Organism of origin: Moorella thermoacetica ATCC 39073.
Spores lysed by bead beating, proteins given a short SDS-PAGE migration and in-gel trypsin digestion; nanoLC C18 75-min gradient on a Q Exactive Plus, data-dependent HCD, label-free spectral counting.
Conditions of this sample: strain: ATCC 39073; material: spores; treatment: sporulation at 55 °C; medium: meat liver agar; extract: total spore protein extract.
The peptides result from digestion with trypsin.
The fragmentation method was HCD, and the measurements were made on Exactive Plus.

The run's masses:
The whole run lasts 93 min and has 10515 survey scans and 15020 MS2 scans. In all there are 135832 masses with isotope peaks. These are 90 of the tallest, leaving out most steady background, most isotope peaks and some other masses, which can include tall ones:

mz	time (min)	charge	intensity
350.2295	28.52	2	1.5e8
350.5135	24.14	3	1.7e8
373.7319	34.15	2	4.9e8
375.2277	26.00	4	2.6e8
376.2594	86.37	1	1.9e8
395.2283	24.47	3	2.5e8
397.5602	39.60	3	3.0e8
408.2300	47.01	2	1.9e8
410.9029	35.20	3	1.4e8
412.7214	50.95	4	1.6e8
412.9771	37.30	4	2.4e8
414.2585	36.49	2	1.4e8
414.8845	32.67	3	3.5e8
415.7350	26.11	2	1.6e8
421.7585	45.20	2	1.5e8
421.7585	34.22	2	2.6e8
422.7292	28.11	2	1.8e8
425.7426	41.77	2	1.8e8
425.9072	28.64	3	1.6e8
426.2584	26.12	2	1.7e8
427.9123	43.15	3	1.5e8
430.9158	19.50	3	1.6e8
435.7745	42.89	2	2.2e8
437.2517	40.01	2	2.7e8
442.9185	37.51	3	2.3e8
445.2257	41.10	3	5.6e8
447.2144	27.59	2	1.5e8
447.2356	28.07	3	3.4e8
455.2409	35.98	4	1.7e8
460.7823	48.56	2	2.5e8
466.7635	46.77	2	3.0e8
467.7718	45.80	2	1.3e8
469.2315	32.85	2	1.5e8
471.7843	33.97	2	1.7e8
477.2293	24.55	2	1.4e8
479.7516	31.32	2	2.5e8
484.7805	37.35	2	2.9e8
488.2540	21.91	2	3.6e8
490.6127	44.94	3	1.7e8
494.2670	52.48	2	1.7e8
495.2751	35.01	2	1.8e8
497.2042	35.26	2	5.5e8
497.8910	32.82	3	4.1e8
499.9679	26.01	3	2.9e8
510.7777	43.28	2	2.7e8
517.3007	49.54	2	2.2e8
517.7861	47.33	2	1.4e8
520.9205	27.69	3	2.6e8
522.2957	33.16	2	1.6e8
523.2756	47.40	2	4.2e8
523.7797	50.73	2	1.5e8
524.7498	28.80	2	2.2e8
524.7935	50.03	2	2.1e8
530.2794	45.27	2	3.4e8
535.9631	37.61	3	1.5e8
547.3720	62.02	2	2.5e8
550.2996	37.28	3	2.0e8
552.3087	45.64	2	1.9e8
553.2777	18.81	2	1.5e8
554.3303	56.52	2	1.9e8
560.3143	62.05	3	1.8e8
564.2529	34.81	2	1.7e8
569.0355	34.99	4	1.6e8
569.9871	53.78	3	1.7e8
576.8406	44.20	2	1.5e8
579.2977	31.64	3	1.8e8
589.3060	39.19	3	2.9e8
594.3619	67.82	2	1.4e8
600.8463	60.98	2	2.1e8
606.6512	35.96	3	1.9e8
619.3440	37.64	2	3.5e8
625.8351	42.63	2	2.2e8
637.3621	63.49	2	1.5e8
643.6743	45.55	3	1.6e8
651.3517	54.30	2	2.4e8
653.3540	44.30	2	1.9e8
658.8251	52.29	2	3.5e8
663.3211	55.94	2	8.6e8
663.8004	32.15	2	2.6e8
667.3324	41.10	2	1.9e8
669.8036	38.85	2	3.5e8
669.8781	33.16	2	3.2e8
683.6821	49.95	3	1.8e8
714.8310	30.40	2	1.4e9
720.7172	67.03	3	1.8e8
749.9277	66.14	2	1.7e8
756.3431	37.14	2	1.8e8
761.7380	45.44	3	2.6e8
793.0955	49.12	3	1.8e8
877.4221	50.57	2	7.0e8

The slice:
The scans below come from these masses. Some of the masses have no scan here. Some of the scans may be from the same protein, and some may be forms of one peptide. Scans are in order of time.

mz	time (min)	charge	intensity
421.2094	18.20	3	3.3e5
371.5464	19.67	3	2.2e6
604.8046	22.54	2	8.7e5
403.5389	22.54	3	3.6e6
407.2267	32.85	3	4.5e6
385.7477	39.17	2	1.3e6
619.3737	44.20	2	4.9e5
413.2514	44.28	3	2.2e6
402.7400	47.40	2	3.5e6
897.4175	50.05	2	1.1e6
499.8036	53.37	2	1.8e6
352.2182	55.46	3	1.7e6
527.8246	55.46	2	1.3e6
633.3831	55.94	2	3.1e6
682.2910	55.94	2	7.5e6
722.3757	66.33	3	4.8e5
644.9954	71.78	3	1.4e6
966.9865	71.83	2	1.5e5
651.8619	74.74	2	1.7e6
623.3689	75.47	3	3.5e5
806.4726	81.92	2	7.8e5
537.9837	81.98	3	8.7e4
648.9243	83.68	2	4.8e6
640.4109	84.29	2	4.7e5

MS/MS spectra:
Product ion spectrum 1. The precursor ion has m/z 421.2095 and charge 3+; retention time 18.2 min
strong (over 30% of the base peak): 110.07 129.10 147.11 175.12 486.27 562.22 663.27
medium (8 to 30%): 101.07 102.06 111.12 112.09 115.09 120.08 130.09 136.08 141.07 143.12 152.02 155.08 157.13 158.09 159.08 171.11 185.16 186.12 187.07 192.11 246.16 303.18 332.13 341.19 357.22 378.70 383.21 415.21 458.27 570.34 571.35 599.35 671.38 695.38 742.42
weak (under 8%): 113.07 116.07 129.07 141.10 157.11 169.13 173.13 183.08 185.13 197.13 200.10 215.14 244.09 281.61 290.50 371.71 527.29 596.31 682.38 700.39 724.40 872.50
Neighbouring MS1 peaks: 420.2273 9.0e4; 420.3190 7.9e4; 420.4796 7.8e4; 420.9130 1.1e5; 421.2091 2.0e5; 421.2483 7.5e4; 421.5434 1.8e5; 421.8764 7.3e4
Likeliest peptide: no peptide assigned

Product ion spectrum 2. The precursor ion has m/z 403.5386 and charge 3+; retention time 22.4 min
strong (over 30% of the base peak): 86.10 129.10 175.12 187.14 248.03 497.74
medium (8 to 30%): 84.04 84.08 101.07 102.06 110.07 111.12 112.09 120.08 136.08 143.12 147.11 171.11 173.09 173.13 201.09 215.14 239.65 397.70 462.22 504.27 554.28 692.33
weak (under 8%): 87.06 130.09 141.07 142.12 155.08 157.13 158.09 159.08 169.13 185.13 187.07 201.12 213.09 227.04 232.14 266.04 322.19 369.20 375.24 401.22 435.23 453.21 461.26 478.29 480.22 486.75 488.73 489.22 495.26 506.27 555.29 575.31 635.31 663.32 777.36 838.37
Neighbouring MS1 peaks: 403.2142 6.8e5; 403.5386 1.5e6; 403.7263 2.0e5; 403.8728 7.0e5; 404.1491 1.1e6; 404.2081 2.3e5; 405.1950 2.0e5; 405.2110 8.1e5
Likeliest peptide: TLAENSDFRR - 0.99
From: ATP synthase subunit delta (atpH, Q2RFX6)
Assigned peaks: 84.04 [immonium E-H2O] | 86.10 [immonium L/I] | 87.06 [immonium N] | 102.06 [immonium E] | 112.09 [immonium R-NH3] | 120.08 [immonium F] | 157.13 [LA-CO internal] | 158.09 [y(1)-NH3] | 173.09 [AE-CO internal] | 175.12 [y(1)] | 185.13 [LA internal] | 187.14 [a(2)] | 201.09 [AE internal] | 215.14 [b(2)] | 239.65 [y(3)^2+] | 397.70 [y(6)^2+] | 453.21 [y(7)-H2O^2+] | 461.26 [y(3)-NH3] | 462.22 [y(7)^2+] | 478.29 [y(3)] | 488.73 [y(8)-H2O^2+] | 489.22 [y(8)-NH3^2+] | 497.74 [y(8)^2+] | 554.28 [y(9)^2+] | 663.32 [y(5)-NH3] | 777.36 [y(6)-NH3]

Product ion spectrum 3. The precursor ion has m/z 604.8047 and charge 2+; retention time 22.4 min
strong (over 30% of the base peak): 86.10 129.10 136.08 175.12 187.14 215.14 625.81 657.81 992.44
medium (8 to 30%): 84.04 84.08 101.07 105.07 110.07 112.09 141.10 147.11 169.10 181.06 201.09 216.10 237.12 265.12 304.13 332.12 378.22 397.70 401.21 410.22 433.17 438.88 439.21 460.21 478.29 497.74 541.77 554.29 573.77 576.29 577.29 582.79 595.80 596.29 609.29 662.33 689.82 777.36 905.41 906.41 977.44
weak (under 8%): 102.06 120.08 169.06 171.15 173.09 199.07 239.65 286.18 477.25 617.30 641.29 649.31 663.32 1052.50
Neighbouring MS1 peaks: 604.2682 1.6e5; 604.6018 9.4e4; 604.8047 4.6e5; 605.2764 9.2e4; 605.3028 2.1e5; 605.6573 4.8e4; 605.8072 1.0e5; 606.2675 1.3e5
Same neutral mass as scan 2, at another charge and at about the same time. The peaks in common include scan 2's b(2), y(1), y(3), y(6)^2+, y(8)^2+ and y(9)^2+.
Likeliest peptide: TLAENSDFRR - 0.99
From: ATP synthase subunit delta (atpH, Q2RFX6)
Assigned peaks: 84.04 [immonium E-H2O] | 86.10 [immonium L/I] | 102.06 [immonium E] | 112.09 [immonium R-NH3] | 120.08 [immonium F] | 175.12 [y(1)] | 187.14 [a(2)] | 215.14 [b(2)] | 286.18 [b(3)] | 397.70 [y(6)^2+] | 478.29 [y(3)] | 497.74 [y(8)^2+] | 554.29 [y(9)^2+] | 576.29 [y(4)-NH3] | 595.80 [p-H2O^2+] | 596.29 [p-NH3^2+] | 663.32 [y(5)-NH3] | 777.36 [y(6)-NH3] | 906.41 [y(7)-NH3] | 977.44 [y(8)-NH3]
Probably co-isolated: SQSGGEFNPER/2 at m/z 604.27, with 216.10 [b(2)] | 401.21 [y(3)] | 662.33 [y(5)] | 905.41 [y(8)] | 992.44 [y(9)]

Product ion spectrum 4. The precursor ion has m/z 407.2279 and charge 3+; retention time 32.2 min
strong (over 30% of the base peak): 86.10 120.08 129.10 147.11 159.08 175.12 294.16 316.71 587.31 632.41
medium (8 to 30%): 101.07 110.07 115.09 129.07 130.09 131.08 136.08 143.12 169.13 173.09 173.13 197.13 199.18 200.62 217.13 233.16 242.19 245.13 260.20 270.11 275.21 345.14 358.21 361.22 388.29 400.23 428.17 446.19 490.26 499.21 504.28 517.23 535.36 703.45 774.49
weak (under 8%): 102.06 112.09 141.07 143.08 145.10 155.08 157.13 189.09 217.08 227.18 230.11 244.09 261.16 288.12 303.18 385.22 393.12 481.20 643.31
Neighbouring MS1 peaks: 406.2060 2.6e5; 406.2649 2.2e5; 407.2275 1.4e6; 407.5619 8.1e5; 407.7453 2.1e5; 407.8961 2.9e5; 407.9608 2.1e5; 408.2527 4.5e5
Likeliest peptide: TGADTAAPFLKK - 0.99
From: FAD-dependent thymidylate synthase (Moth_2482, Q2RFM5)
Assigned peaks: 86.10 [immonium L/I] | 101.07 [GA-CO internal] | 115.09 [AA-CO internal] | 120.08 [immonium F] | 129.07 [GA internal] | 129.10 [y(1)-H2O] | 130.09 [y(1)-NH3] | 131.08 [a(2)] | 141.07 [b(2)-H2O] | 143.08 [AA internal] | 145.10 [TA-CO internal] | 147.11 [y(1)] | 155.08 [TA-H2O internal] | 159.08 [b(2)] | 173.09 [TA internal] | 189.09 [DT-CO internal] | 217.08 [DT internal] | 217.13 [PF-CO internal] | 230.11 [b(3)] | 233.16 [FL-CO internal] | 242.19 [LK internal] | 244.09 [GAD internal] | 245.13 [PF internal] | 261.16 [FL internal] | 270.11 [ADT-H2O internal] | 275.21 [y(2)] | 288.12 [ADT internal] | 316.71 [y(5)^2+] | 345.14 [b(4)] | 358.21 [PFL internal] | 388.29 [y(3)] | 428.17 [b(5)-H2O] | 446.19 [b(5)] | 499.21 [b(6)-H2O] | 517.23 [b(6)] | 535.36 [y(4)] | 632.41 [y(5)] | 703.45 [y(6)] | 774.49 [y(7)]

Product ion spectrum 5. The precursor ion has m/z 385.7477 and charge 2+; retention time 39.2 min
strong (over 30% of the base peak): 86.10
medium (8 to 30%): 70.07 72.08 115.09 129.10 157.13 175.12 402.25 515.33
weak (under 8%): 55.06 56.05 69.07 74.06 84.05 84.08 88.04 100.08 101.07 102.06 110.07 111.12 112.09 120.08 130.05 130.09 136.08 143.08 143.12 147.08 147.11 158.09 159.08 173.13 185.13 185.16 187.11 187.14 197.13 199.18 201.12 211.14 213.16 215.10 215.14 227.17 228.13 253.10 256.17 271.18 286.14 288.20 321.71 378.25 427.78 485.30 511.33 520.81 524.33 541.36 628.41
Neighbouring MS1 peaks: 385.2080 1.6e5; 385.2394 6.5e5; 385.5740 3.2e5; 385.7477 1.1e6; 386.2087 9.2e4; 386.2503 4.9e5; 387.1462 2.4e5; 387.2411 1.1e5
Likeliest peptide: AAIINLR - 0.99
From: Penicillin-binding protein 1A (Moth_1710, Q2RHS7)
Assigned peaks: 86.10 [immonium L/I] | 112.09 [immonium R-NH3] | 115.09 [a(2)] | 143.08 [b(2)] | 157.13 [AI-CO internal] | 158.09 [y(1)-NH3] | 175.12 [y(1)] | 185.13 [AI internal] | 199.18 [II-CO internal] | 227.17 [II internal] | 228.13 [IN internal] | 256.17 [b(3)] | 288.20 [y(2)] | 402.25 [y(3)] | 515.33 [y(4)] | 628.41 [y(5)]

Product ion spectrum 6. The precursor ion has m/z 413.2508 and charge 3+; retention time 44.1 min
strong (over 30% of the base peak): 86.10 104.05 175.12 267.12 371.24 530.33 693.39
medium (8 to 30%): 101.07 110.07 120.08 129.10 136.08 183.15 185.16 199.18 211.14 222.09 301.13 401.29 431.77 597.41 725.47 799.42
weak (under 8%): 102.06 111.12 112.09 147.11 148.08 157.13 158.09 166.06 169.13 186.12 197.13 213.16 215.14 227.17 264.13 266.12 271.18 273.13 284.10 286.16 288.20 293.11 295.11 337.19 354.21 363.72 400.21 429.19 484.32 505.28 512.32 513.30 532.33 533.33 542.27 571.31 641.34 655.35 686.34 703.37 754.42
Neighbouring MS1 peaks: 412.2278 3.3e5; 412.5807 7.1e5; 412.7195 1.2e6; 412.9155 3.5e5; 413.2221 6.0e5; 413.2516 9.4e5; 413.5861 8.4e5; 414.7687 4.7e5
Likeliest peptide: VLYHQLIPVR - 0.99
From: ATP synthase subunit delta (atpH, Q2RFX6)
Assigned peaks: 86.10 [immonium L/I] | 101.07 [immonium Q] | 110.07 [immonium H] | 112.09 [immonium R-NH3] | 136.08 [immonium Y] | 158.09 [y(1)-NH3] | 175.12 [y(1)] | 185.16 [a(2)] | 186.12 [y(3)^2+] | 213.16 [b(2)] | 354.21 [y(3)-NH3] | 371.24 [y(3)] | 429.19 [YHQ internal] | 431.77 [y(7)^2+] | 484.32 [y(4)] | 513.30 [y(8)^2+] | 542.27 [LYHQ internal] | 597.41 [y(5)] | 641.34 [b(5)] | 725.47 [y(6)] | 754.42 [b(6)]

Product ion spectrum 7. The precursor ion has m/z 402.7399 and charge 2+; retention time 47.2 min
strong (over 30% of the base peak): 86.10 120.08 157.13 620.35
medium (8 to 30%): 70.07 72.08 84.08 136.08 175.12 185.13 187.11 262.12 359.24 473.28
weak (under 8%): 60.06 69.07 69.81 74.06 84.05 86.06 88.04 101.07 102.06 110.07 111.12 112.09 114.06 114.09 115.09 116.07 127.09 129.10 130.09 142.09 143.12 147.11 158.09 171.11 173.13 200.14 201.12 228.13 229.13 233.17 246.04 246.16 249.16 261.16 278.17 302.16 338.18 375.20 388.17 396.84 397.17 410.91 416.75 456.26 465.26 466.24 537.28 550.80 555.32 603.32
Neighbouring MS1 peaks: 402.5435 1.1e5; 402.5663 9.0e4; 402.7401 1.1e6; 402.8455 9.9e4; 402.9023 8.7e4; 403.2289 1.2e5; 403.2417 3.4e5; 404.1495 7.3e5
Likeliest peptide: ALFNIAR - 0.90
From: ATP synthase subunit delta (atpH, Q2RFX6)
Assigned peaks: 86.10 [immonium L/I] | 112.09 [immonium R-NH3] | 120.08 [immonium F] | 157.13 [a(2)] | 158.09 [y(1)-NH3] | 175.12 [y(1)] | 185.13 [b(2)] | 200.14 [NI-CO internal] | 228.13 [NI internal] | 229.13 [y(2)-NH3] | 233.17 [LF-CO internal] | 246.16 [y(2)] | 261.16 [LF internal] | 262.12 [FN internal] | 302.16 [y(5)-NH3^2+] | 359.24 [y(3)] | 375.20 [LFN internal] | 456.26 [y(4)-NH3] | 473.28 [y(4)] | 603.32 [y(5)-NH3] | 620.35 [y(5)]

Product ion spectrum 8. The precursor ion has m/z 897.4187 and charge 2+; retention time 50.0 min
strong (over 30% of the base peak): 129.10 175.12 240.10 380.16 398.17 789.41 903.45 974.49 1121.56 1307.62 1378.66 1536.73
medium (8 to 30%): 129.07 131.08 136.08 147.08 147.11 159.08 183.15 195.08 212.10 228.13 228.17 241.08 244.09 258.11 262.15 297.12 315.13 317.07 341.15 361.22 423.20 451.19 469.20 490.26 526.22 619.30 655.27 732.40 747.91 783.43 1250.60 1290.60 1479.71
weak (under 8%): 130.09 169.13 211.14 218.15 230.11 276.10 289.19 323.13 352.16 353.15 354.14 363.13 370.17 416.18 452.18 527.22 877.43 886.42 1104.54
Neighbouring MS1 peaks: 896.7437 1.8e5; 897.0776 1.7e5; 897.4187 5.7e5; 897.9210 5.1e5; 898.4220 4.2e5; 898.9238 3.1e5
Likeliest peptide: EQGTAGEFANGLEEVSR - 0.99
From: ATP synthase subunit delta (atpH, Q2RFX6)
Assigned peaks: 129.07 [AG internal] | 131.08 [GT-CO internal] | 159.08 [GT internal] | 175.12 [y(1)] | 230.11 [a(2)] | 240.10 [b(2)-H2O] | 241.08 [b(2)-NH3] | 258.11 [b(2)] | 262.15 [y(2)] | 297.12 [b(3)-H2O] | 315.13 [b(3)] | 361.22 [y(3)] | 398.17 [b(4)-H2O] | 416.18 [b(4)] | 469.20 [b(5)-H2O] | 490.26 [y(4)] | 526.22 [b(6)-H2O] | 619.30 [y(5)] | 655.27 [b(7)-H2O] | 789.41 [y(7)] | 886.42 [y(8)-NH3] | 903.45 [y(8)] | 974.49 [y(9)] | 1104.54 [y(10)-NH3] | 1121.56 [y(10)] | 1250.60 [y(11)] | 1290.60 [y(12)-NH3] | 1307.62 [y(12)] | 1378.66 [y(13)] | 1479.71 [y(14)] | 1536.73 [y(15)]

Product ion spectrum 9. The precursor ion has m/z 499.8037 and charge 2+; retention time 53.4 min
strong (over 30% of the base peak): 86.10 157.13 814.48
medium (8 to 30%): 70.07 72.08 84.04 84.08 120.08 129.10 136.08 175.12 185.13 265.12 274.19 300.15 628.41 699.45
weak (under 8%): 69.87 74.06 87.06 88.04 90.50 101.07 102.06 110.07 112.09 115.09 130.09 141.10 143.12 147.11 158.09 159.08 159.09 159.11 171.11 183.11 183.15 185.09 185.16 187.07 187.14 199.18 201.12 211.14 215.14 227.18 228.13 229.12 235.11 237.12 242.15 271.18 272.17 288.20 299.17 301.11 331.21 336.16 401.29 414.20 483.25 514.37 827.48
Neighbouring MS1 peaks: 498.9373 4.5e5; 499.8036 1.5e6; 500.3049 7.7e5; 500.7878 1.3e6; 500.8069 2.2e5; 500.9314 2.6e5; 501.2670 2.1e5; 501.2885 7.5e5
Likeliest peptide: ALDANLILR - 0.99
From: FAD-dependent thymidylate synthase (Moth_2482, Q2RFM5)
Assigned peaks: 86.10 [immonium L/I] | 87.06 [immonium N] | 88.04 [immonium D] | 112.09 [immonium R-NH3] | 157.13 [a(2)] | 158.09 [y(1)-NH3] | 159.08 [DA-CO internal] | 175.12 [y(1)] | 185.13 [b(2)] | 187.07 [DA internal] | 199.18 [LI-CO internal] | 201.12 [LD-CO internal] | 227.18 [LI internal] | 228.13 [NL internal] | 229.12 [LD internal] | 271.18 [y(2)-NH3] | 288.20 [y(2)] | 299.17 [ANL internal] | 300.15 [b(3)] | 301.11 [DAN internal] | 401.29 [y(3)] | 414.20 [LDAN internal] | 514.37 [y(4)] | 628.41 [y(5)] | 699.45 [y(6)] | 814.48 [y(7)]

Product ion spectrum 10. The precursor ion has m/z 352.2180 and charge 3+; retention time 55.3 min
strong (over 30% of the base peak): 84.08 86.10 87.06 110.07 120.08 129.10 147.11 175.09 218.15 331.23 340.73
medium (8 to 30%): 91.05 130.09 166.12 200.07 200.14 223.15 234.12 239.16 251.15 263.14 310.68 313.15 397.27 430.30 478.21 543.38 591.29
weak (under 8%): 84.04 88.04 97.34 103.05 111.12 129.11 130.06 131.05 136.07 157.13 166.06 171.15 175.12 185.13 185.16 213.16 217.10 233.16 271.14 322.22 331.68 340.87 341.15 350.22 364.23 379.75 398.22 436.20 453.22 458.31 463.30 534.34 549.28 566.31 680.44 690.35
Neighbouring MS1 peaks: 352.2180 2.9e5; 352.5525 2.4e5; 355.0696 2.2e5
Likeliest peptide: NFLHLVLAK - 0.99
From: ATP synthase subunit delta (atpH, Q2RFX6)
Assigned peaks: 84.08 [immonium K-NH3] | 86.10 [immonium L/I] | 87.06 [a(1)] | 110.07 [immonium H] | 120.08 [immonium F] | 129.10 [y(1)-H2O] | 130.09 [y(1)-NH3] | 147.11 [y(1)] | 157.13 [LA-CO internal] | 166.12 [y(3)^2+] | 185.13 [LA internal] | 185.16 [LV-CO internal] | 200.14 [y(2)-H2O] | 213.16 [LV internal] | 218.15 [y(2)] | 223.15 [LH-CO internal] | 234.12 [a(2)] | 251.15 [LH internal] | 331.23 [y(3)] | 340.73 [y(6)^2+] | 350.22 [HLV internal] | 364.23 [LHL internal] | 397.27 [y(7)^2+] | 398.22 [FLH internal] | 430.30 [y(4)] | 463.30 [LHLV internal] | 543.38 [y(5)] | 680.44 [y(6)]

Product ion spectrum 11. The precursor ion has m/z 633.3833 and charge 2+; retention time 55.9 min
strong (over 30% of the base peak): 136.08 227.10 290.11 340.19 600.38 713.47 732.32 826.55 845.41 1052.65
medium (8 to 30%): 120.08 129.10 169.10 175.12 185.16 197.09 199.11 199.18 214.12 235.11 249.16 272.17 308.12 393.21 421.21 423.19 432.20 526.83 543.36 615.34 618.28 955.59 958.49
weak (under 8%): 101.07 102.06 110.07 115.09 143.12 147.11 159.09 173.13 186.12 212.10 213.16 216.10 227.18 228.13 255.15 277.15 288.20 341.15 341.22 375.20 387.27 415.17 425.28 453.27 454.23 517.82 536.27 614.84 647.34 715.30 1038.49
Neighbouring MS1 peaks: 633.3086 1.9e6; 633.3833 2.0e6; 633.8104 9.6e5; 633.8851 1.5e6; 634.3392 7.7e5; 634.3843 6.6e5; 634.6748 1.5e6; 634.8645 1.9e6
Likeliest peptide: VNPELIGGVVIR - 0.99
From: ATP synthase subunit delta (atpH, Q2RFX6)
Assigned peaks: 102.06 [immonium E] | 175.12 [y(1)] | 186.12 [a(2)] | 197.09 [b(2)-NH3] | 214.12 [b(2)] | 228.13 [IGG internal] | 288.20 [y(2)] | 340.19 [PEL internal] | 341.15 [NPE internal] | 387.27 [y(3)] | 423.19 [b(4)-NH3] | 453.27 [PELI internal] | 517.82 [y(10)-H2O^2+] | 526.83 [y(10)^2+] | 536.27 [b(5)-NH3] | 543.36 [y(5)] | 600.38 [y(6)] | 713.47 [y(7)] | 826.55 [y(8)] | 955.59 [y(9)] | 1052.65 [y(10)]
Probably co-isolated: GSYIINWC(cam)PR/2 at m/z 633.31, with 272.17 [y(2)] | 308.12 [b(3)] | 421.21 [b(4)] | 432.20 [y(3)] | 618.28 [y(4)] | 732.32 [y(5)] | 845.41 [y(6)] | 958.49 [y(7)]

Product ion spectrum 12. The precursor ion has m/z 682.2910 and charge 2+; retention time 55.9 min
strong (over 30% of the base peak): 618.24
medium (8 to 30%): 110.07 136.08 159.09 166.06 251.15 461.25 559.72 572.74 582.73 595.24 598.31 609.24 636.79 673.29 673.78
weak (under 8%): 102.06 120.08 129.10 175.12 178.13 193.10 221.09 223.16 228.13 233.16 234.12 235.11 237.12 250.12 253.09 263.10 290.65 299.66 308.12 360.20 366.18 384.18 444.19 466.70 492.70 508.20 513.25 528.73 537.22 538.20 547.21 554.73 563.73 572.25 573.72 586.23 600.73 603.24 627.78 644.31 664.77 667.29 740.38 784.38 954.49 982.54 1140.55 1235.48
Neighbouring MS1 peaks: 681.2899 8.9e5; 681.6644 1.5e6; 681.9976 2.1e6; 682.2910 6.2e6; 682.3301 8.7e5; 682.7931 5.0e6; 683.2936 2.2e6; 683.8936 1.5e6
Likeliest peptide: none found

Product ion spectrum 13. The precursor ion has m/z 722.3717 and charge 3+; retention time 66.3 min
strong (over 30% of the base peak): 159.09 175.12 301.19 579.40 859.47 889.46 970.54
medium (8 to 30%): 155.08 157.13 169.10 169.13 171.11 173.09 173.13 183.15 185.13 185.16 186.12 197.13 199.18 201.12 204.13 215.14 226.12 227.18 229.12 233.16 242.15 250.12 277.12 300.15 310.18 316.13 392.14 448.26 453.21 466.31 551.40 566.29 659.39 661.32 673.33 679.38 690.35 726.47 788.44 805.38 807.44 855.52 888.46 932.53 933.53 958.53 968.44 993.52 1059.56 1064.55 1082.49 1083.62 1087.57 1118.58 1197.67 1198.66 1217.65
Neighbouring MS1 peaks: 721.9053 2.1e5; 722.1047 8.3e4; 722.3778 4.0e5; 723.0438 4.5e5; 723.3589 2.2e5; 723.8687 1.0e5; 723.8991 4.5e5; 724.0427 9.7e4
Likeliest peptide: RLPVLFEDINYDQNFPGK - 0.99
From: FAD-dependent thymidylate synthase (Moth_2482, Q2RFM5)
Assigned peaks: 155.08 [PG internal] | 169.13 [PV-CO internal] | 175.12 [b(3)-H2O^2+] | 186.12 [y(2)-H2O] | 197.13 [PV internal] | 201.12 [DI-CO internal] | 204.13 [y(2)] | 229.12 [DI internal] | 277.12 [FE internal] | 301.19 [y(3)] | 392.14 [FED internal] | 448.26 [y(4)] | 466.31 [b(4)] | 551.40 [a(5)] | 579.40 [b(5)] | 673.33 [y(6)-NH3] | 726.47 [b(6)] | 805.38 [y(7)] | 855.52 [b(7)] | 968.44 [y(8)] | 970.54 [b(8)] | 1082.49 [y(9)] | 1083.62 [b(9)] | 1197.67 [b(10)]

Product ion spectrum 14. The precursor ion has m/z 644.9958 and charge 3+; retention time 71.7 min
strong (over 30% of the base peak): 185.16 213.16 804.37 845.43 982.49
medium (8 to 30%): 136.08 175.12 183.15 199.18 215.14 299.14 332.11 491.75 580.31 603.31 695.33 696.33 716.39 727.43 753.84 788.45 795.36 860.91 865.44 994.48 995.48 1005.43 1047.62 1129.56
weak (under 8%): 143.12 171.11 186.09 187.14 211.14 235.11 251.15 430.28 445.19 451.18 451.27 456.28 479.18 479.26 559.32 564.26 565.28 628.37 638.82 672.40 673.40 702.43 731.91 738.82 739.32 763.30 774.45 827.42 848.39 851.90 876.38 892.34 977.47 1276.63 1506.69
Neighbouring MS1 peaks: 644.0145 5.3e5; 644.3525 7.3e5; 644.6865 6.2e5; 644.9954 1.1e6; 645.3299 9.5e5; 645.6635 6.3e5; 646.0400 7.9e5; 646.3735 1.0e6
Likeliest peptide: VIITDDFFHEIGREEL - 0.99
From: FAD-dependent thymidylate synthase (Moth_2482, Q2RFM5)
Assigned peaks: 143.12 [IG-CO internal] | 171.11 [IG internal] | 185.16 [a(2)] | 187.14 [IT-CO internal] | 213.16 [b(2)] | 215.14 [IT internal] | 332.11 [TDD internal] | 445.19 [ITDD internal] | 479.18 [TDDF internal] | 491.75 [y(8)^2+] | 565.28 [y(9)^2+] | 603.31 [y(5)] | 638.82 [y(10)^2+] | 696.33 [y(11)^2+] | 716.39 [y(6)] | 753.84 [y(12)^2+] | 795.36 [y(13)-H2O^2+] | 804.37 [y(13)^2+] | 827.42 [y(7)-H2O] | 845.43 [y(7)] | 851.90 [y(14)-H2O^2+] | 860.91 [y(14)^2+] | 982.49 [y(8)] | 1129.56 [y(9)] | 1276.63 [y(10)] | 1506.69 [y(12)]
Probably co-isolated: SAIKIDVPIEGLDEYLR/3 at m/z 644.35, with 175.12 [y(1)] | 451.27 [y(3)] | 580.31 [y(4)] | 628.37 [b(6)] | 695.33 [y(5)] | 727.43 [b(7)] | 865.44 [y(7)] | 994.48 [y(8)]

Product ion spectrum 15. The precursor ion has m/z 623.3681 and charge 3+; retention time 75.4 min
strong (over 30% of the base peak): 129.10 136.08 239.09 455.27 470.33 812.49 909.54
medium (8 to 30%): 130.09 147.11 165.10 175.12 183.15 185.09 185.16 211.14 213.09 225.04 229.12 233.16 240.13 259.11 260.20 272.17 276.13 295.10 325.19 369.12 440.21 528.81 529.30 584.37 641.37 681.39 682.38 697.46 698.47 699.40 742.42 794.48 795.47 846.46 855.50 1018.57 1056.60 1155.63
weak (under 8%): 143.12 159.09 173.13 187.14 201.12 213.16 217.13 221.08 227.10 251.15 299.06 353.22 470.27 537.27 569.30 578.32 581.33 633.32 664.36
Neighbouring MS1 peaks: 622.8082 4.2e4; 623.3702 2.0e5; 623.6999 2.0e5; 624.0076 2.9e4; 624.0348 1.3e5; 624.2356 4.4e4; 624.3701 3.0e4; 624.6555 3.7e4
Likeliest peptide: QKLIDTIFPDINPLLK - 0.99
From: ATP synthase subunit delta (atpH, Q2RFX6)
Assigned peaks: 129.10 [y(1)-H2O] | 130.09 [y(1)-NH3] | 147.11 [y(1)] | 183.15 [PL-CO internal] | 185.09 [PD-CO internal] | 187.14 [y(3)^2+] | 201.12 [ID-CO internal] | 211.14 [PL internal] | 213.09 [PD internal] | 229.12 [ID internal] | 233.16 [b(4)-H2O^2+] | 240.13 [b(2)-NH3] | 260.20 [y(2)] | 325.19 [INP internal] | 353.22 [b(3)-NH3] | 440.21 [PDIN internal] | 455.27 [y(8)^2+] | 470.33 [y(4)] | 528.81 [b(9)^2+] | 537.27 [PDINP internal] | 581.33 [b(5)-NH3] | 681.39 [b(6)-H2O] | 682.38 [b(6)-NH3] | 697.46 [y(6)] | 699.40 [b(6)] | 794.48 [b(7)-H2O] | 812.49 [b(7)] | 909.54 [y(8)] | 1056.60 [b(9)]

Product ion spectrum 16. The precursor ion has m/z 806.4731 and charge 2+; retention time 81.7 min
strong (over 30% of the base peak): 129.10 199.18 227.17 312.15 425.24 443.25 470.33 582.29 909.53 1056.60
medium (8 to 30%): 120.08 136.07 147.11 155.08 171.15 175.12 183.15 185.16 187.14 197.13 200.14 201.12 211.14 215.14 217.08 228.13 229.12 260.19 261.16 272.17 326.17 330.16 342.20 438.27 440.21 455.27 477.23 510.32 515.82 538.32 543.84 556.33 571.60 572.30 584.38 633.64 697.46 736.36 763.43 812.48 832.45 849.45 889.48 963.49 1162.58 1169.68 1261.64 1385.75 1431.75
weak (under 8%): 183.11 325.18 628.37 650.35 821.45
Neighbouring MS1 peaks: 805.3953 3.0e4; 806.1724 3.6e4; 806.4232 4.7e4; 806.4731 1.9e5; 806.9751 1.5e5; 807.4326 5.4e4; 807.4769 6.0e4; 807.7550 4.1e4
Relative to scan 15, the neutral mass is about 256.15 Da lighter. Shared peaks include scan 15's y(1), y(2), y(4), y(6), y(8) and y(8)^2+. Moved by the same mass: scan 15's b(6) to 443.25 (b(4) here), b(7) to 556.33 (b(5) here).
Likeliest peptide: LIDTIFPDINPLLK - 0.99
From: ATP synthase subunit delta (atpH, Q2RFX6)
Assigned peaks: 120.08 [immonium F] | 129.10 [y(1)-H2O] | 147.11 [y(1)] | 183.15 [PL-CO internal] | 187.14 [TI-CO internal] | 197.13 [TI-H2O internal] | 199.18 [a(2)] | 200.14 [IN-CO internal] | 201.12 [ID-CO internal] | 211.14 [PL internal] | 215.14 [TI internal] | 217.08 [DT internal] | 227.17 [b(2)] | 228.13 [IN internal] | 229.12 [ID internal] | 260.19 [y(2)] | 261.16 [IF internal] | 312.15 [IDT-H2O internal] | 325.18 [INP internal] | 326.17 [PDI internal] | 330.16 [IDT internal] | 342.20 [b(3)] | 425.24 [b(4)-H2O] | 438.27 [INPL internal] | 440.21 [PDIN internal] | 443.25 [b(4)] | 455.27 [y(8)^2+] | 470.33 [y(4)] | 477.23 [DTIF internal] | 538.32 [b(5)-H2O] | 556.33 [b(5)] | 584.38 [y(5)] | 650.35 [PDINPL internal] | 697.46 [y(6)] | 812.48 [y(7)] | 909.53 [y(8)] | 1056.60 [y(9)] | 1169.68 [y(10)] | 1385.75 [y(12)]

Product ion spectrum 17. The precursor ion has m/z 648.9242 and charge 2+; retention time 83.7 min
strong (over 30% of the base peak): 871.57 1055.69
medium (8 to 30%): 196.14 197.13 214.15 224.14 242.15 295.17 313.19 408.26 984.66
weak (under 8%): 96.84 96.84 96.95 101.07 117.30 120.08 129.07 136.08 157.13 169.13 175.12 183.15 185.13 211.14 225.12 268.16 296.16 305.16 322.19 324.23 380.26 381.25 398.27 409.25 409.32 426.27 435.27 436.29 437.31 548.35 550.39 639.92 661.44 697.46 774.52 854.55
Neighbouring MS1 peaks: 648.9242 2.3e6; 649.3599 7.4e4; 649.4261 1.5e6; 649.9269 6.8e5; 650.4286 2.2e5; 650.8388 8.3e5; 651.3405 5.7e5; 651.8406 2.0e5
Likeliest peptide: QIAIPLLLLFR - 0.99
From: FAD-dependent thymidylate synthase (Moth_2482, Q2RFM5)
Assigned peaks: 101.07 [a(1)] | 120.08 [immonium F] | 157.13 [IA-CO internal] | 175.12 [y(1)] | 183.15 [IP-CO internal] | 185.13 [IA internal] | 211.14 [IP internal] | 214.15 [a(2)] | 224.14 [b(2)-H2O] | 225.12 [b(2)-NH3] | 242.15 [b(2)] | 295.17 [b(3)-H2O] | 296.16 [b(3)-NH3] | 305.16 [y(2)-NH3] | 313.19 [b(3)] | 322.19 [y(2)] | 324.23 [IPL internal] | 398.27 [a(4)] | 408.26 [b(4)-H2O] | 426.27 [b(4)] | 435.27 [y(3)] | 436.29 [y(7)^2+] | 437.31 [IPLL internal] | 548.35 [y(4)] | 550.39 [PLLLL internal] | 639.92 [p-H2O^2+] | 661.44 [y(5)] | 697.46 [PLLLLF internal] | 774.52 [y(6)] | 854.55 [y(7)-NH3] | 871.57 [y(7)] | 984.66 [y(8)] | 1055.69 [y(9)]

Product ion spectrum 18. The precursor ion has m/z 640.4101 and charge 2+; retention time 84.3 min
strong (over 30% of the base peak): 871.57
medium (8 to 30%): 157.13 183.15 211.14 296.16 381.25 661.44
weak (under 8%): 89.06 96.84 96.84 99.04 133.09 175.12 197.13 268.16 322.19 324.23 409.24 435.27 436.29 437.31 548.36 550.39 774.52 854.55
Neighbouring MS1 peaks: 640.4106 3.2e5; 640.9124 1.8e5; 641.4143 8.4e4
Relative to scan 17, this peptide measures about 17.03 Da lighter. The peaks in common include scan 17's y(1), y(2), y(3), y(4), y(5), y(6), y(7) and y(7)^2+. Moved by the same mass: scan 17's b(3) to 296.16, b(4) to 409.24.
Likeliest peptide: (pyro)-QIAIPLLLLFR - 0.99
From: FAD-dependent thymidylate synthase (Moth_2482, Q2RFM5)
Assigned peaks: 175.12 [y(1)] | 183.15 [IP-CO internal] | 197.13 [a(2)] | 211.14 [IP internal] | 268.16 [a(3)] | 296.16 [b(3)] | 322.19 [y(2)] | 324.23 [IPL internal] | 381.25 [a(4)] | 409.24 [b(4)] | 435.27 [y(3)] | 436.29 [y(7)^2+] | 437.31 [IPLL internal] | 548.36 [y(4)] | 550.39 [PLLLL internal] | 661.44 [y(5)] | 774.52 [y(6)] | 854.55 [y(7)-NH3] | 871.57 [y(7)]

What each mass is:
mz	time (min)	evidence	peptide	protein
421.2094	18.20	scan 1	no label	-
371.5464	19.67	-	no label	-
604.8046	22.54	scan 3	TLAENSDFRR	atpH
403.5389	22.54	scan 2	TLAENSDFRR	atpH
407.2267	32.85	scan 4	TGADTAAPFLKK	FAD-dependent thymidylate synthase (Q2RFM5)
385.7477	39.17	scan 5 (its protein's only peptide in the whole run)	AAIINLR	Penicillin-binding protein 1A (Q2RHS7) (rests on one peptide)
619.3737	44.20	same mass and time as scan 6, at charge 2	VLYHQLIPVR	atpH
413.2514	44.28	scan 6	VLYHQLIPVR	atpH
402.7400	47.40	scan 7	ALFNIAR	atpH
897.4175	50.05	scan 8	EQGTAGEFANGLEEVSR	atpH
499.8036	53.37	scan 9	ALDANLILR	FAD-dependent thymidylate synthase (Q2RFM5)
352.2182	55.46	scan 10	NFLHLVLAK	atpH
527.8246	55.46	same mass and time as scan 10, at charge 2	NFLHLVLAK	atpH
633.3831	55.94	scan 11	VNPELIGGVVIR	atpH
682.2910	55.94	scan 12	no label	-
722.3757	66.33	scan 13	RLPVLFEDINYDQNFPGK	FAD-dependent thymidylate synthase (Q2RFM5)
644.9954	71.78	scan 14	VIITDDFFHEIGREEL	FAD-dependent thymidylate synthase (Q2RFM5)
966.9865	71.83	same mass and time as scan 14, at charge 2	VIITDDFFHEIGREEL	FAD-dependent thymidylate synthase (Q2RFM5)
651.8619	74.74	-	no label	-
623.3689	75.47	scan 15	QKLIDTIFPDINPLLK	atpH
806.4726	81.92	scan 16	LIDTIFPDINPLLK	atpH
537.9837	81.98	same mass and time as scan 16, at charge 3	LIDTIFPDINPLLK	atpH
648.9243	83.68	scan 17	QIAIPLLLLFR	FAD-dependent thymidylate synthase (Q2RFM5)
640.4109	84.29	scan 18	(pyro)-QIAIPLLLLFR	FAD-dependent thymidylate synthase (Q2RFM5)

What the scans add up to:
- Scans 2, 3, 6, 7, 8, 10, 11, 15 and 16: 8 peptides of ATP synthase subunit delta (atpH, Q2RFX6). These scans cover residues 13-56, 59-83 and 143-154 of its 178 residues.
- Scans 4, 9, 13, 14, 17 and 18: 5 peptides of FAD-dependent thymidylate synthase (Moth_2482, Q2RFM5). These scans cover residues 14-22, 37-48, 183-193, 195-212 and 217-232 of its 232 residues.